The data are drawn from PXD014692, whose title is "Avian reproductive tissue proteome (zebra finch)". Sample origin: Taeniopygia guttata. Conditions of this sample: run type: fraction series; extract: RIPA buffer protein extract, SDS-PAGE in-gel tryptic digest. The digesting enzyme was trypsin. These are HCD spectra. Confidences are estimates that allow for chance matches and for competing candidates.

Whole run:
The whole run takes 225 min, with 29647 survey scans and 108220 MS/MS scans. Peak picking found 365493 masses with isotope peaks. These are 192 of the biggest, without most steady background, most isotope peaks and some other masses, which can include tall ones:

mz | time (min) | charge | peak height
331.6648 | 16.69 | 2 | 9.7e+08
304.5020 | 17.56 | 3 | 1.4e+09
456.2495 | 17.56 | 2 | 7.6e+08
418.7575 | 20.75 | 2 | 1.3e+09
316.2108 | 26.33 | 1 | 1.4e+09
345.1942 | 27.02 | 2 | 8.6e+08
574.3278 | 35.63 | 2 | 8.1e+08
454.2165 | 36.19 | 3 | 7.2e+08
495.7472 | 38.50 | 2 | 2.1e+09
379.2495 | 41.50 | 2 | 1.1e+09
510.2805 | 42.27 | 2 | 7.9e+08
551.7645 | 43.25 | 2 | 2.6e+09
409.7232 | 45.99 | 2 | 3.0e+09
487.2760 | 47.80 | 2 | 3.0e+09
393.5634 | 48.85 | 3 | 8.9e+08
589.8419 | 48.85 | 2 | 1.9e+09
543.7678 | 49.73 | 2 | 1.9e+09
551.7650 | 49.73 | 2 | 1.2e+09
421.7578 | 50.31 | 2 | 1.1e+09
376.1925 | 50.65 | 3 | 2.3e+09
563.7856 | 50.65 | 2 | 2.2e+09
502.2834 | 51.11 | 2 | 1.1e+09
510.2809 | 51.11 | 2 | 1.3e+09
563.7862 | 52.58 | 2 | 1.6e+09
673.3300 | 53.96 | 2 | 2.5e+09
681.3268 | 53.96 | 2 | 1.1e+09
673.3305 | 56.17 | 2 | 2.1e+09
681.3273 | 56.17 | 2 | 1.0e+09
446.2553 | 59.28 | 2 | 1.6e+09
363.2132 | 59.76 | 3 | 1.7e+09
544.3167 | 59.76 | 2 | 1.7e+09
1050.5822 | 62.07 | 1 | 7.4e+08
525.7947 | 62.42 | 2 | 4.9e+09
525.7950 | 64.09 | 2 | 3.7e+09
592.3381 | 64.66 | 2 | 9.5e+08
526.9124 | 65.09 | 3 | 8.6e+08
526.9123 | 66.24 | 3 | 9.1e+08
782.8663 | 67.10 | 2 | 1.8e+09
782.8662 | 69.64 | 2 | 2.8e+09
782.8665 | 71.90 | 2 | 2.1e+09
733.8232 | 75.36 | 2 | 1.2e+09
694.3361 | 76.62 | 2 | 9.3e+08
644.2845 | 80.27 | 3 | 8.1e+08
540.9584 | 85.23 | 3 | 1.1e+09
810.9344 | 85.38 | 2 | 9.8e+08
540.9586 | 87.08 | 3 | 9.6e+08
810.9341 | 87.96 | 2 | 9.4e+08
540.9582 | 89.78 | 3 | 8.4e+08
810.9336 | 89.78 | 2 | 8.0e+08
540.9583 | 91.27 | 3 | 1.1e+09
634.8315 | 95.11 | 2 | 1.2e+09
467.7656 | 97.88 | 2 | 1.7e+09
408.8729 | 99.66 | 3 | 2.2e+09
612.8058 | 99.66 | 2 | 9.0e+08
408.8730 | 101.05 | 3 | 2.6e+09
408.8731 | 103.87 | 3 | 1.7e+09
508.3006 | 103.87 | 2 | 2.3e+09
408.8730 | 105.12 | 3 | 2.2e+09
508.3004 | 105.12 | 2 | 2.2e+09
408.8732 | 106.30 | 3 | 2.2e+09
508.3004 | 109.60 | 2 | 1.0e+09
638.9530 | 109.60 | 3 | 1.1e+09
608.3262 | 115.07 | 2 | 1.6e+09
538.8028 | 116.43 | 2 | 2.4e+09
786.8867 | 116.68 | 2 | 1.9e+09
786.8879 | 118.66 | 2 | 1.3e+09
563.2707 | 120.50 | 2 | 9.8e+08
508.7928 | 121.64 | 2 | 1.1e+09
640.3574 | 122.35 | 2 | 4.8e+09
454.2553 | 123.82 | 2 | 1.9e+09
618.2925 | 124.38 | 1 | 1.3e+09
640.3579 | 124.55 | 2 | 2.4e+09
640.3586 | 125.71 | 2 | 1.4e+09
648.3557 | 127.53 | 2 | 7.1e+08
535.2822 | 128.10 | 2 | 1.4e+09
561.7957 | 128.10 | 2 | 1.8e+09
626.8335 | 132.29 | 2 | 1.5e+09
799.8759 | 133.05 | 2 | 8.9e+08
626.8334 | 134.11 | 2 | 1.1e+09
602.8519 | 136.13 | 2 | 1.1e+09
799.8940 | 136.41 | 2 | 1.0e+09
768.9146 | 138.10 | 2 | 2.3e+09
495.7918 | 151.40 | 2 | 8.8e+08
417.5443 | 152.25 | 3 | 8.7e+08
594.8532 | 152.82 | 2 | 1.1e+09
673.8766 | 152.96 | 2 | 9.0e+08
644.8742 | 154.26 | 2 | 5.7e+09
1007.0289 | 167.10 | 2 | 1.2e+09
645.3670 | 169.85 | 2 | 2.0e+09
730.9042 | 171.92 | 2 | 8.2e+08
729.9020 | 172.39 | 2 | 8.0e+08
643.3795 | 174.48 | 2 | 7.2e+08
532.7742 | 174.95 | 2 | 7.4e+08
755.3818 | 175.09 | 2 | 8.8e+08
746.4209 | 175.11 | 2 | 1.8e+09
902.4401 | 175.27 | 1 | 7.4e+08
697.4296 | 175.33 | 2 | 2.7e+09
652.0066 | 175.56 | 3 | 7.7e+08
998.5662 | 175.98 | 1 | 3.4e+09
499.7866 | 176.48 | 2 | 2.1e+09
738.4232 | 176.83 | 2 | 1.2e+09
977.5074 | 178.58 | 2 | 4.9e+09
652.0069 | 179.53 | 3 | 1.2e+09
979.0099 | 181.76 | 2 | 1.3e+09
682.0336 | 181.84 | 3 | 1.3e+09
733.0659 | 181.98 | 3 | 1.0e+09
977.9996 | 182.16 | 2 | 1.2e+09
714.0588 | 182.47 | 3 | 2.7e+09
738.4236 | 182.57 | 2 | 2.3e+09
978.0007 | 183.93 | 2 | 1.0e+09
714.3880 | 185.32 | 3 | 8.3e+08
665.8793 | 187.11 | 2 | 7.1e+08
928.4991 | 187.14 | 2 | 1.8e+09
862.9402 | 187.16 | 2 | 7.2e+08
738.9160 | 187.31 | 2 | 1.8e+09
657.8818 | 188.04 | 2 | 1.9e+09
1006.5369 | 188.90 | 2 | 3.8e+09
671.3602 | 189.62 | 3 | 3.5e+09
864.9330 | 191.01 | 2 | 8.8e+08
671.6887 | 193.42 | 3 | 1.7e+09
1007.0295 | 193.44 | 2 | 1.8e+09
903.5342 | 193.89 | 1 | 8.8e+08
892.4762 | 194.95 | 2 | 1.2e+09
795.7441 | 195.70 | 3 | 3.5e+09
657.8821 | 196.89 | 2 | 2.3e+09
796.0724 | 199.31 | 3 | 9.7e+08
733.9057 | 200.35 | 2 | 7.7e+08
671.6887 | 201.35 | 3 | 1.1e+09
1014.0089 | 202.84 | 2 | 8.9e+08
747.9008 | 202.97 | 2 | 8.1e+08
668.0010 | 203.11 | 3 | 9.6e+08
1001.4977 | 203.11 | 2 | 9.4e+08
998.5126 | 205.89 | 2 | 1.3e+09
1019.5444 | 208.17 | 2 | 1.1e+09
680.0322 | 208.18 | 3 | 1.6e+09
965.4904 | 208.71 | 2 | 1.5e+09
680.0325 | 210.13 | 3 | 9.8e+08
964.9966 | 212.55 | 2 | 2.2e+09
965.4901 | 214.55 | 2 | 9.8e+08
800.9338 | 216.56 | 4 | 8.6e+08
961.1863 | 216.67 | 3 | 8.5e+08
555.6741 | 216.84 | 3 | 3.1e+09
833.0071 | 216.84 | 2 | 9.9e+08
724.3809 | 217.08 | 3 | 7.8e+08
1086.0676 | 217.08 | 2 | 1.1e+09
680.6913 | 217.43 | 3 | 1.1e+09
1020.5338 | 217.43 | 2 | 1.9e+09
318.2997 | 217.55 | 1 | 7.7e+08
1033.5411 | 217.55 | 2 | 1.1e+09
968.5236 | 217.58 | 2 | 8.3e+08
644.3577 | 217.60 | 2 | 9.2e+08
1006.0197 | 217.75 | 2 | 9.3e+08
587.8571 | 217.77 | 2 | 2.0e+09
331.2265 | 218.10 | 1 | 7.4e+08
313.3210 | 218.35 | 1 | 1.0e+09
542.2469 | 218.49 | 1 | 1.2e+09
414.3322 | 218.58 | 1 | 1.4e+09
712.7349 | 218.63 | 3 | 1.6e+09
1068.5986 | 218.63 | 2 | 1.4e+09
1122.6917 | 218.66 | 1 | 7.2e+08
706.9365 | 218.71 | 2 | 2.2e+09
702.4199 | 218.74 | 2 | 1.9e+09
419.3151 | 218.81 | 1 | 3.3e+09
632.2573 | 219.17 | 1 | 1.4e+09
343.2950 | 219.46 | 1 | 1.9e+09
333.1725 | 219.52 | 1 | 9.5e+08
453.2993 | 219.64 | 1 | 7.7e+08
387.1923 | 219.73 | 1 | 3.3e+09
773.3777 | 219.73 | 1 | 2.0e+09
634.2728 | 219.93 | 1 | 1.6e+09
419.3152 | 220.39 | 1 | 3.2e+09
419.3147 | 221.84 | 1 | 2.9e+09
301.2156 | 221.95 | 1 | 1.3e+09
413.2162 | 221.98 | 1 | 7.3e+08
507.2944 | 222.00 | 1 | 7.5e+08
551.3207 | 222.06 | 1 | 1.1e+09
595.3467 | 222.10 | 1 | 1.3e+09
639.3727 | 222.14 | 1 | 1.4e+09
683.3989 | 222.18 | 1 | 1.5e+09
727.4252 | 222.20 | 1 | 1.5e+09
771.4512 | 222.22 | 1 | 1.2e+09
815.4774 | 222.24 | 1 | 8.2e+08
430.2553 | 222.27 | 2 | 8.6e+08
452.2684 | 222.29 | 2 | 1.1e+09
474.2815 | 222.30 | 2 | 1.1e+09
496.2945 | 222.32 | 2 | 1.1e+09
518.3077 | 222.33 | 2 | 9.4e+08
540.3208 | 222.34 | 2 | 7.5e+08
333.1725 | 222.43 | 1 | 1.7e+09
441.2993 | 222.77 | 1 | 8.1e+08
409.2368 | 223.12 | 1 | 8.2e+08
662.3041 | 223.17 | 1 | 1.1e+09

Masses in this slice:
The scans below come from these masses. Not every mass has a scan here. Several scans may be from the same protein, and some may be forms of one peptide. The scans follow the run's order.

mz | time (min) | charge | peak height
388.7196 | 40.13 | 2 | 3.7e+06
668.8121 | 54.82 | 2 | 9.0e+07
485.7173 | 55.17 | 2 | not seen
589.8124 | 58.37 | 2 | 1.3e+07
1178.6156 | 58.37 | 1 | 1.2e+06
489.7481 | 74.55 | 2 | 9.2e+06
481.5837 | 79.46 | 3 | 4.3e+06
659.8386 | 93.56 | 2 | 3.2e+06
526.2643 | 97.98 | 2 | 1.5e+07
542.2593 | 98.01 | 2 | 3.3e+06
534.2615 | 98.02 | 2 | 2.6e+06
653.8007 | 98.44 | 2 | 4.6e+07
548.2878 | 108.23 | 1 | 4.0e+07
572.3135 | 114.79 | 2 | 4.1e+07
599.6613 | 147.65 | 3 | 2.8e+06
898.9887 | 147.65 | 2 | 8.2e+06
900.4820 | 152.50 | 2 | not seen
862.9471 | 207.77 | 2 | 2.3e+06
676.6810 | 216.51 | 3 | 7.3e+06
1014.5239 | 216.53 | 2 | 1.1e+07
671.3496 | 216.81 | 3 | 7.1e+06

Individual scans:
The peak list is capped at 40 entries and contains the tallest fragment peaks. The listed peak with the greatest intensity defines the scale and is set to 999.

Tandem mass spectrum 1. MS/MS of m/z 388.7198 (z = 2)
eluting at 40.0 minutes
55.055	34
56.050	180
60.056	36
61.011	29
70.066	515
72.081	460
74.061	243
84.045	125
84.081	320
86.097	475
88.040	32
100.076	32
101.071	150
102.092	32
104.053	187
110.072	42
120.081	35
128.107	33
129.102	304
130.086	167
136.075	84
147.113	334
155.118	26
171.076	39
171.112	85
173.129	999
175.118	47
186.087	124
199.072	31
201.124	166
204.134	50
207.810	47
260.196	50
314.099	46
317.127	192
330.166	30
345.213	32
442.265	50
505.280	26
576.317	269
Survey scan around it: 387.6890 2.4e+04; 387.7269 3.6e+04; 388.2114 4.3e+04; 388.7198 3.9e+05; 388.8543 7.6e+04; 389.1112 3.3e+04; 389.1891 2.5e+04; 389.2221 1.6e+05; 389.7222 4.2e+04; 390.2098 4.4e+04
Identified fragments: none
What it could be: unknown

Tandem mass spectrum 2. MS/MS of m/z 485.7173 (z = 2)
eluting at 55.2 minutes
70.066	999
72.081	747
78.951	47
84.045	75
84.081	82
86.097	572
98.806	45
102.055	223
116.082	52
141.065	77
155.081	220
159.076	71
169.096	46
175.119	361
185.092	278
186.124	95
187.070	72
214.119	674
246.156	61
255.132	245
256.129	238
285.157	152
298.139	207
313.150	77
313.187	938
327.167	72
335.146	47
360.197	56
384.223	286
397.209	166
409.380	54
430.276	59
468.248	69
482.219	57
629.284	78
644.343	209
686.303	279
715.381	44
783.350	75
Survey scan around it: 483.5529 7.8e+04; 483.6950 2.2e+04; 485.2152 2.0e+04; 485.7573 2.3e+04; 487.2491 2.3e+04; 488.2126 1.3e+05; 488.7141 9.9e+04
Identified fragments: 175.12: y1, 335.15: y2, 482.22: y3, 629.28: y4, 686.30: y5, 783.35: y6, 187.07: b2, 159.08: a2, 256.13: a3, 70.07: P immonium
What it could be:
1. ADPGFFC(cam)R via the M+1 peak (confidence 90%)
Source protein: Phosphomevalonate kinase (B5G1H5)

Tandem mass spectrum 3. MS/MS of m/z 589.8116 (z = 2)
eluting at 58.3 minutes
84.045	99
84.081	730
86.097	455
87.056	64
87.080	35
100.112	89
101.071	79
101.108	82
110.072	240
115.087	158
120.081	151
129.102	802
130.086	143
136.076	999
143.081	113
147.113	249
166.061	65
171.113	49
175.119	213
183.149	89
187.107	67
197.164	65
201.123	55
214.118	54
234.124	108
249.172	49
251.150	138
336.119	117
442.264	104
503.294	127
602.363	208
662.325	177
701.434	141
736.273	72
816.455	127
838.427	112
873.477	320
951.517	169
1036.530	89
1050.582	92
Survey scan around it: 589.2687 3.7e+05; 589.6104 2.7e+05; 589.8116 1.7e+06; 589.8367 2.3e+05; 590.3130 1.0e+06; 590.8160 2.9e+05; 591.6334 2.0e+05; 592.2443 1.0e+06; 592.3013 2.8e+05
Identified fragments: 175.12: y1, 503.29: y4, 602.36: y5, 701.43: y6, 816.46: y7, 873.48: y8, 1036.53: y9, 143.08: b2, 115.09: a2, 336.12: internal YGD, 84.05: Q-NH3 immonium, 101.07: Q immonium, 136.08: Y immonium
What it could be:
1. AAYGDVVQTVR (confidence 99%)
Source protein: Phosphomevalonate kinase (B5G1H5)

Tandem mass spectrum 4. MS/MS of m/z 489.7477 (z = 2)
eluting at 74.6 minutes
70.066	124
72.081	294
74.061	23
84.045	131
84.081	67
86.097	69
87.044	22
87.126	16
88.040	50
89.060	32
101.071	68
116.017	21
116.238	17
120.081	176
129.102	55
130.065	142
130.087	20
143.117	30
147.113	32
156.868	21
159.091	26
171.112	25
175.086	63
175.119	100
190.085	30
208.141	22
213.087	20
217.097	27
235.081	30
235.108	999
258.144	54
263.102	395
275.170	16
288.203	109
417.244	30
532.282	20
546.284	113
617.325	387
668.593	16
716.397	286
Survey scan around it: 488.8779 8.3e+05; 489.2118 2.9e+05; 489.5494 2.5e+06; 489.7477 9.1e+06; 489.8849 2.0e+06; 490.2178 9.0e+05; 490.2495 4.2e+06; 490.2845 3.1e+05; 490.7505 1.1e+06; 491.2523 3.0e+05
Identified fragments: 175.12: y1, 288.20: y2, 417.24: y3, 546.28: y4, 617.33: y5, 716.40: y6, 263.10: b2, 88.04: a1, 235.11: a2, 143.12: internal VA-CO, 171.11: internal VA, 72.08: V immonium, 84.05: E-H2O immonium, 86.10: L/I immonium, 120.08: F immonium
What it could be:
1. DFVAEELR (confidence 99%)
Source protein: Phosphomevalonate kinase (B5G1H5)

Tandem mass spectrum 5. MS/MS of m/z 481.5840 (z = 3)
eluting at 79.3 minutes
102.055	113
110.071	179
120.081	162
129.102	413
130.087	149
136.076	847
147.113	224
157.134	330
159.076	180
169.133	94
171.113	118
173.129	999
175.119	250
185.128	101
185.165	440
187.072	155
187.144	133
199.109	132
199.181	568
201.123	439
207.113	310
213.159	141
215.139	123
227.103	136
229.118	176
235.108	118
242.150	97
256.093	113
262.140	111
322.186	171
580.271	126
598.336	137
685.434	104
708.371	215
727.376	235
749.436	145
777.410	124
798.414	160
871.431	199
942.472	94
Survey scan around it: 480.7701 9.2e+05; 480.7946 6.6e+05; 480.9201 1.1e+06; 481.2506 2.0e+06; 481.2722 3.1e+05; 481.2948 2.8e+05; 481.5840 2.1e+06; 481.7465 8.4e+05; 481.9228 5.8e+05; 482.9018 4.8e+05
Identified fragments: 175.12: y1, 322.19: y2, 580.27: y4, 708.37: y5, 871.43: y6, 942.47: y7, 199.18: a2, 102.06: E immonium, 120.08: F immonium, 136.08: Y immonium
What it could be:
1. LLDASAYKEEFR via the M+1 peak (confidence 95%)
Source protein: Phosphomevalonate kinase (B5G1H5)

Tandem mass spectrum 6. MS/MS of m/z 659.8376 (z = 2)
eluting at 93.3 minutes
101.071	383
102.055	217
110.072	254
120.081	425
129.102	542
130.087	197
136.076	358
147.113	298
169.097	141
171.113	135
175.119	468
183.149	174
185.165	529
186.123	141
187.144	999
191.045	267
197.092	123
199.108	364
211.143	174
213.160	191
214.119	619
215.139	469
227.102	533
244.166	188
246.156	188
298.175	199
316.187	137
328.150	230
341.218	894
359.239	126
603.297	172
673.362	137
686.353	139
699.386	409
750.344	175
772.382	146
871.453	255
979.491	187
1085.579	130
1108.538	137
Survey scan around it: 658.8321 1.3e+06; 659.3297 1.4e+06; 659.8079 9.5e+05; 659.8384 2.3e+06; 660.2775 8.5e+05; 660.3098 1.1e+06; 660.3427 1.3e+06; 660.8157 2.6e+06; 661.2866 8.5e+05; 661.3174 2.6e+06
Identified fragments: none
What it could be: unassigned

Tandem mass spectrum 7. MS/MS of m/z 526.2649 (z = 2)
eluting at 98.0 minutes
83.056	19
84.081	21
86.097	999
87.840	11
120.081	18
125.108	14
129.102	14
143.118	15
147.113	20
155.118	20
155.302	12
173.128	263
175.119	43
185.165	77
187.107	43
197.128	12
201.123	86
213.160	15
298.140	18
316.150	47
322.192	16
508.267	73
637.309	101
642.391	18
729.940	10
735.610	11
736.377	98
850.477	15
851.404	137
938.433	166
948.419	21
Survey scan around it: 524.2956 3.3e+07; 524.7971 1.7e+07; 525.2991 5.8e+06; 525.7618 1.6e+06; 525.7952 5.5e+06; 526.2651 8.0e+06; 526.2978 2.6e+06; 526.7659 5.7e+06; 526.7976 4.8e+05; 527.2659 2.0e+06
Identified fragments: 175.12: y1, 508.27: y3, 637.31: y4, 736.38: y5, 851.40: y6, 938.43: y7, 201.12: b2, 316.15: b3, 298.14: b3-H2O, 173.13: a2, 86.10: L/I immonium, 120.08: F immonium
What it could be:
1. LSDVEWFR (confidence 99%)
Source protein: Phosphomevalonate kinase (B5G1H5)

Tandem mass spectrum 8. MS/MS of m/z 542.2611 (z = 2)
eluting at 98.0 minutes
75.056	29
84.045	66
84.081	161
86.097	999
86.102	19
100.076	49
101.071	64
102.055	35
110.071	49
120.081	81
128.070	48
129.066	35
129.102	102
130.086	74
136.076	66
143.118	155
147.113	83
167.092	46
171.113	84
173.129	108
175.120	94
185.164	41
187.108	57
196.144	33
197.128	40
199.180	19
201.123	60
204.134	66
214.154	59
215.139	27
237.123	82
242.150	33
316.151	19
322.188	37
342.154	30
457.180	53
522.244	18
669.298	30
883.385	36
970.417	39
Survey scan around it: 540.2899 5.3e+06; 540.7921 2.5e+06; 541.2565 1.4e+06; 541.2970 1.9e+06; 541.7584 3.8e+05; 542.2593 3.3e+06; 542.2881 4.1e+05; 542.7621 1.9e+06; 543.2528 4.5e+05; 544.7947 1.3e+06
Relative to scan 7, the neutral mass is about 31.99 Da heavier. The peaks in common include scan 7's b2, b3 and y1. Shifted by that mass: scan 7's y4 to 669.30, y6 to 883.39, y7 to 970.42.
Identified fragments: 175.12: y1, 322.19: y2, 669.30: y4, 883.39: y6, 970.42: y7, 201.12: b2, 316.15: b3, 522.24: y3-H2O, 173.13: a2, 84.05: E-H2O immonium, 86.10: L/I immonium, 102.06: E immonium, 120.08: F immonium
What it could be:
1. LSDVEW(diox)FR (confidence 75%)
Source protein: Phosphomevalonate kinase (B5G1H5), if the peptide is right

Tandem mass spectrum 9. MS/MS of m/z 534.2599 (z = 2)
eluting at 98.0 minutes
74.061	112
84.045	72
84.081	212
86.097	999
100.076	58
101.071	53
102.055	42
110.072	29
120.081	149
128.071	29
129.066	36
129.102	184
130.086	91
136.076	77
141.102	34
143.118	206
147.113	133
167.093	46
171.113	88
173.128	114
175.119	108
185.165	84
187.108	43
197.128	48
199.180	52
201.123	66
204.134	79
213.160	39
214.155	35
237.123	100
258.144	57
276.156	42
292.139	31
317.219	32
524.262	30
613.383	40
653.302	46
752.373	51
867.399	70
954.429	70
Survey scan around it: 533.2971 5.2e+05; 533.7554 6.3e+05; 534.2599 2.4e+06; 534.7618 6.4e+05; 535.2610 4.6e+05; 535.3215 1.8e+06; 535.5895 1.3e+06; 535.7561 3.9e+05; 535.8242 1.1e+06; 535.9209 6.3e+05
Relative to scan 7, this peptide measures about 15.99 Da heavier. Shared peaks include scan 7's b2 and y1. Shifted by that mass: that scan's y3 to 524.26, y4 to 653.30, y5 to 752.37, y6 to 867.40, y7 to 954.43.
Identified fragments: 175.12: y1, 524.26: y3, 653.30: y4, 752.37: y5, 867.40: y6, 954.43: y7, 201.12: b2, 173.13: a2, 84.05: E-H2O immonium, 86.10: L/I immonium, 102.06: E immonium, 120.08: F immonium
What it could be:
1. LSDVEW(ox)FR (confidence 75%)
Source protein: Phosphomevalonate kinase (B5G1H5), if the peptide is right

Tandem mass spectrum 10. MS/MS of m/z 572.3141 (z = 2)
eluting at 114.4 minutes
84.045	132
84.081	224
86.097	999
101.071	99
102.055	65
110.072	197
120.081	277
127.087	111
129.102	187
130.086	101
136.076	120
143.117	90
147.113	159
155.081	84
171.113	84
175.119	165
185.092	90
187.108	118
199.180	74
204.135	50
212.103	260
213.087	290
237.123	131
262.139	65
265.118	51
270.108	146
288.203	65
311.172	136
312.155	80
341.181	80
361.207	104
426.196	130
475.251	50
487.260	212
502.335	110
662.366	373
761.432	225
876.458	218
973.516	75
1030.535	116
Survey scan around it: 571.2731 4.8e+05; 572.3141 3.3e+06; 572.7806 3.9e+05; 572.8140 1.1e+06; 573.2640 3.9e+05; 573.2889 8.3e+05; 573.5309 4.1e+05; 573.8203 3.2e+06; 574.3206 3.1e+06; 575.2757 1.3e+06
Identified fragments: 175.12: y1, 288.20: y2, 502.34: y4, 662.37: y5, 761.43: y6, 876.46: y7, 973.52: y8, 487.26: y8++, 1030.54: y9, 171.11: b2, 143.12: a2, 127.09: internal GP-CO, 155.08: internal GP, 185.09: internal PD-CO, 213.09: internal PD, 270.11: internal GPD, 312.16: internal PDV, 86.10: L/I immonium
What it could be:
1. LGPDVC(cam)TILR (confidence 99%)
Source protein: Phosphomevalonate kinase (B5G1H5)

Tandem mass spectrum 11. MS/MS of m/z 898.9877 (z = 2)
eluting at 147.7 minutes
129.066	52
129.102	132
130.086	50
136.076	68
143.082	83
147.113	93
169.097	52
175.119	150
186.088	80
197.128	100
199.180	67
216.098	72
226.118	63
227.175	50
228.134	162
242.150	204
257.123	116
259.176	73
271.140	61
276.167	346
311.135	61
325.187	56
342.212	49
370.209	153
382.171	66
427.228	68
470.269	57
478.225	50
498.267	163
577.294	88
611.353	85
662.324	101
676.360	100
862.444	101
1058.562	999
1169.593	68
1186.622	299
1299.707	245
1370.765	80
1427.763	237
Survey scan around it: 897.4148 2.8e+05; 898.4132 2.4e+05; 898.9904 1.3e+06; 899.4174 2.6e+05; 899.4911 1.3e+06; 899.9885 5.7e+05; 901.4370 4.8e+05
Identified fragments: 175.12: y1, 276.17: y2, 478.23: y4, 577.29: y5, 676.36: y6, 862.44: y7, 1058.56: y9, 1186.62: y10, 1299.71: y11, 1427.76: y13, 143.08: b2, 242.15: b3, 370.21: b4, 427.23: b5, 498.27: b6, 611.35: b7, 1169.59: y10-NH3, 342.21: a4, 470.27: a6, 129.07: internal GA, 186.09: internal QG, 197.13: internal PV, 226.12: internal QP, 228.13: internal VQ, 257.12: internal QGA, 325.19: internal QPV
What it could be:
1. AAVQGALQPVWVVSDTR (confidence 99%)
Source protein: Phosphomevalonate kinase (B5G1H5)

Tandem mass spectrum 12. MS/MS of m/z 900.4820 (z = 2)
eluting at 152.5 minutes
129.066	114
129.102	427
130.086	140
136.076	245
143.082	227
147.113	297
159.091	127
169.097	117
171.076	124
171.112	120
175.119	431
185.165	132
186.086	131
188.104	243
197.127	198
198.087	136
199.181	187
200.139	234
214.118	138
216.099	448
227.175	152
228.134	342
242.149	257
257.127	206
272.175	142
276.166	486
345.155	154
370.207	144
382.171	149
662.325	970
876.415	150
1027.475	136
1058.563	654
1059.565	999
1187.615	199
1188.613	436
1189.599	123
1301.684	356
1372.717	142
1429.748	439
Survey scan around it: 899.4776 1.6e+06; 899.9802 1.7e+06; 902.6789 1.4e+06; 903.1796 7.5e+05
Identified fragments: 175.12: y1, 276.17: y2, 1058.56: y9, 1187.62: y10, 143.08: b2, 242.15: b3, 370.21: b4, 159.09: W immonium, 1059.57: y9 M+1, 1188.61: y10 M+1
What it could be:
1. AAVQGALQ(deam)PVWVVSDTR via the M+2 peak (confidence 45%)
Source protein: Phosphomevalonate kinase (B5G1H5), if the peptide is right

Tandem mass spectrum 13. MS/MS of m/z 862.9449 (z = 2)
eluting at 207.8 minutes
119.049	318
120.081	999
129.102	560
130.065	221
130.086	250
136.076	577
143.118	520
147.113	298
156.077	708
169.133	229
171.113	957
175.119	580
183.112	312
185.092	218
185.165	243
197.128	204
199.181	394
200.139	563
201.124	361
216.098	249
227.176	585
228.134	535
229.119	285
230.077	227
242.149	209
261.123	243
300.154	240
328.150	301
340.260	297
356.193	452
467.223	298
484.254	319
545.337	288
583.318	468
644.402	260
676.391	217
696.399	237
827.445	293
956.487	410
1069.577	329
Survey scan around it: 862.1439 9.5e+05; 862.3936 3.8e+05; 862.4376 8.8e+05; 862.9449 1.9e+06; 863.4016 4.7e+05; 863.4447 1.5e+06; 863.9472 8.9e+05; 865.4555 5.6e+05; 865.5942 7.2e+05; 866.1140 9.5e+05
Identified fragments: 156.08: y1, 356.19: y3, 484.25: y4, 583.32: y5, 696.40: y6, 827.45: y7, 956.49: y8, 1069.58: y9, 171.11: b2, 467.22: y4-NH3, 143.12: a2, 300.15: internal ALD
What it could be:
1. VALDEQLEMLVQSLH (confidence 99%)
Source protein: Phosphomevalonate kinase (B5G1H5)

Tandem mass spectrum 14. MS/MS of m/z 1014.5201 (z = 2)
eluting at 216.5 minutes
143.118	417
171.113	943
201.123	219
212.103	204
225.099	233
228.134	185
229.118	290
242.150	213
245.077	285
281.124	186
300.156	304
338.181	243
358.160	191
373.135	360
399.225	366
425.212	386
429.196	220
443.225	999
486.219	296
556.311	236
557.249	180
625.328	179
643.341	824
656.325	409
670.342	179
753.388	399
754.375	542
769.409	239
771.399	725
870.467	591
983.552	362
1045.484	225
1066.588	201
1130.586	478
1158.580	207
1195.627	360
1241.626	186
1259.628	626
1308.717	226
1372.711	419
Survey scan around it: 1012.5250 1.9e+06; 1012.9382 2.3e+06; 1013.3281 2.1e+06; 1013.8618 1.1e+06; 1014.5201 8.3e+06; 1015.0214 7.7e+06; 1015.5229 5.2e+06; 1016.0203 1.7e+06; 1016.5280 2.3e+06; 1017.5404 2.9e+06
Relative to scan 13, this peptide measures about 303.15 Da heavier. Shared peaks include that scan's b2. Shifted by that mass: scan 13's y7 to 1130.59 (y10 here), y8 to 1259.63 (y11 here), y9 to 1372.71 (y12 here).
Identified fragments: 443.23: y4, 556.31: y5, 643.34: y6, 771.40: y7, 870.47: y8, 983.55: y9, 1130.59: y10, 1259.63: y11, 1372.71: y12, 171.11: b2, 399.23: b4, 656.33: b6, 769.41: b7, 1045.48: b9, 1158.58: b10, 201.12: y2-H2O, 425.21: y4-H2O, 625.33: y6-H2O, 753.39: y7-H2O, 754.38: y7-NH3, 1066.59: y10-CH4SO, 1195.63: y11-CH4SO, 1241.63: y11-H2O, 1308.72: y12-CH4SO, 143.12: a2, 225.10: internal HS, 228.13: internal VQ, 229.12: internal LD, 242.15: internal QL, 245.08: internal DE, 300.16: internal ALD, 338.18: internal SLH, 358.16: internal LDE, 373.14: internal DEQ, 429.20: internal ALDE, 486.22: internal LDEQ
What it could be:
1. VALDEQLEM(ox)LVQSLHSSL (confidence 99%)
Source protein: Phosphomevalonate kinase (B5G1H5)

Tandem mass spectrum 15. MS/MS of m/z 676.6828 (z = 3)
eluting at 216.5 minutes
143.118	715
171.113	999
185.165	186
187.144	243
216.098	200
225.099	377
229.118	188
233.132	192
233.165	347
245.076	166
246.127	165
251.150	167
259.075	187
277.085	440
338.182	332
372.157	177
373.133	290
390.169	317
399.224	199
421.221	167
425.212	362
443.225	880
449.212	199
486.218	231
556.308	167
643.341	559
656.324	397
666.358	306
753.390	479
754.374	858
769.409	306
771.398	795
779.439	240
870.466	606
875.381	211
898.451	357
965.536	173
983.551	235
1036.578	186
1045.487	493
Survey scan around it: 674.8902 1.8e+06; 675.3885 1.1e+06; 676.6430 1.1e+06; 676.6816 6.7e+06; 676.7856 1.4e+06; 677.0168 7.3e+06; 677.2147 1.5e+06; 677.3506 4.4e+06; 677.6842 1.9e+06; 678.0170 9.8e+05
Same neutral mass as scan 14, at another charge and at about the same time. Recurring here: scan 14's b7, b9, y4, y5, y6, y7, y8 and y9.
Identified fragments: 443.23: y4, 556.31: y5, 643.34: y6, 771.40: y7, 870.47: y8, 983.55: y9, 171.11: b2, 399.22: b4, 656.32: b6, 769.41: b7, 898.45: b8, 1045.49: b9, 425.21: y4-H2O, 753.39: y7-H2O, 754.37: y7-NH3, 965.54: y9-H2O, 143.12: a2, 216.10: internal QS, 225.10: internal HS, 229.12: internal LD, 245.08: internal DE, 251.15: internal LH, 259.08: internal EM(ox)-H2O, 277.09: internal EM(ox), 338.18: internal SLH, 372.16: internal LEM(ox)-H2O, 373.13: internal DEQ, 390.17: internal LEM(ox), 486.22: internal LDEQ
What it could be:
1. VALDEQLEM(ox)LVQSLHSSL (confidence 99%)
Source protein: Phosphomevalonate kinase (B5G1H5)

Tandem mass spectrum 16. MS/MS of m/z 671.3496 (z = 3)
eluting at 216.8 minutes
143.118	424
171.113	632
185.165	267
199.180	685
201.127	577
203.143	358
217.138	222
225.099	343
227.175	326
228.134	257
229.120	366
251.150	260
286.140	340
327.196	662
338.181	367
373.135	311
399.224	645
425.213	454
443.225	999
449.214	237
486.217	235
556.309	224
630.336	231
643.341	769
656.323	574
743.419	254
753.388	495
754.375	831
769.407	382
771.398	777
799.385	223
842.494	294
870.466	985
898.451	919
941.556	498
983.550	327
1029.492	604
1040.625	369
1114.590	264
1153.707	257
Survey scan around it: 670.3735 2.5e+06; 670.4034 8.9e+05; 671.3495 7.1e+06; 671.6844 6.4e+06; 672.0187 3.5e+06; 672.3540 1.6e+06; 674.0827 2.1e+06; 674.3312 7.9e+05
Against scan 14, this peptide measures about 16.00 Da lighter. Recurring here: scan 14's b6, b7, y4, y5, y6, y7, y8 and y9. Shifted by that mass: scan 14's b9 to 1029.49, y10 to 1114.59.
Identified fragments: 443.23: y4, 556.31: y5, 643.34: y6, 771.40: y7, 870.47: y8, 983.55: y9, 1114.59: y10, 171.11: b2, 399.22: b4, 656.32: b6, 769.41: b7, 898.45: b8, 1029.49: b9, 425.21: y4-H2O, 753.39: y7-H2O, 754.38: y7-NH3, 143.12: a2, 225.10: internal HS, 228.13: internal VQ, 229.12: internal LD, 251.15: internal LH, 338.18: internal SLH, 373.14: internal DEQ, 486.22: internal LDEQ
What it could be:
1. VALDEQLEMLVQSLHSSL (confidence 99%)
Source protein: Phosphomevalonate kinase (B5G1H5)

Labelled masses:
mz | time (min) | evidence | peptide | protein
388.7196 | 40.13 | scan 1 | no label | -
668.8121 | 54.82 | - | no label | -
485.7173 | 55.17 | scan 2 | ADPGFFC(cam)R via the M+1 peak | Phosphomevalonate kinase (B5G1H5)
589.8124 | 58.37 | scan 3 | AAYGDVVQTVR | Phosphomevalonate kinase (B5G1H5)
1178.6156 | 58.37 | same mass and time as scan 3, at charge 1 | AAYGDVVQTVR | Phosphomevalonate kinase (B5G1H5)
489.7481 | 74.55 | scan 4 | DFVAEELR | Phosphomevalonate kinase (B5G1H5)
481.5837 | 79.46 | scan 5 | LLDASAYKEEFR via the M+1 peak | Phosphomevalonate kinase (B5G1H5)
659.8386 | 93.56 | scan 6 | no label | -
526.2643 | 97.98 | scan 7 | LSDVEWFR | Phosphomevalonate kinase (B5G1H5)
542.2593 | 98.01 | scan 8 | LSDVEW(diox)FR (uncertain) | Phosphomevalonate kinase (B5G1H5), if the peptide is right
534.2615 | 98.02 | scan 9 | LSDVEW(ox)FR (uncertain) | Phosphomevalonate kinase (B5G1H5), if the peptide is right
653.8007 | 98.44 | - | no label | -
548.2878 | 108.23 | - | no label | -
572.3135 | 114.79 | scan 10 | LGPDVC(cam)TILR | Phosphomevalonate kinase (B5G1H5)
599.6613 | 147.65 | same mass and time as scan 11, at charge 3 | AAVQGALQPVWVVSDTR | Phosphomevalonate kinase (B5G1H5)
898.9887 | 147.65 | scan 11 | AAVQGALQPVWVVSDTR | Phosphomevalonate kinase (B5G1H5)
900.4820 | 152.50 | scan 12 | AAVQGALQ(deam)PVWVVSDTR via the M+2 peak (only a guess) | Phosphomevalonate kinase (B5G1H5), if the peptide is right
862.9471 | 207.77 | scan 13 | VALDEQLEMLVQSLH | Phosphomevalonate kinase (B5G1H5)
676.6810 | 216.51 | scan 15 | VALDEQLEM(ox)LVQSLHSSL | Phosphomevalonate kinase (B5G1H5)
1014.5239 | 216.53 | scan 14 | VALDEQLEM(ox)LVQSLHSSL | Phosphomevalonate kinase (B5G1H5)
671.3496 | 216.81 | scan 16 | VALDEQLEMLVQSLHSSL | Phosphomevalonate kinase (B5G1H5)

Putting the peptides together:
- Scans 2, 3, 4, 5, 7, 10, 11, 13, 14, 15 and 16: 9 peptides of Phosphomevalonate kinase (B5G1H5). These scans cover residues 19-26, 29-38, 58-69, 82-106, 108-126 and 171-188 of its 188 residues. Scans 8, 9 and 12 may belong here too.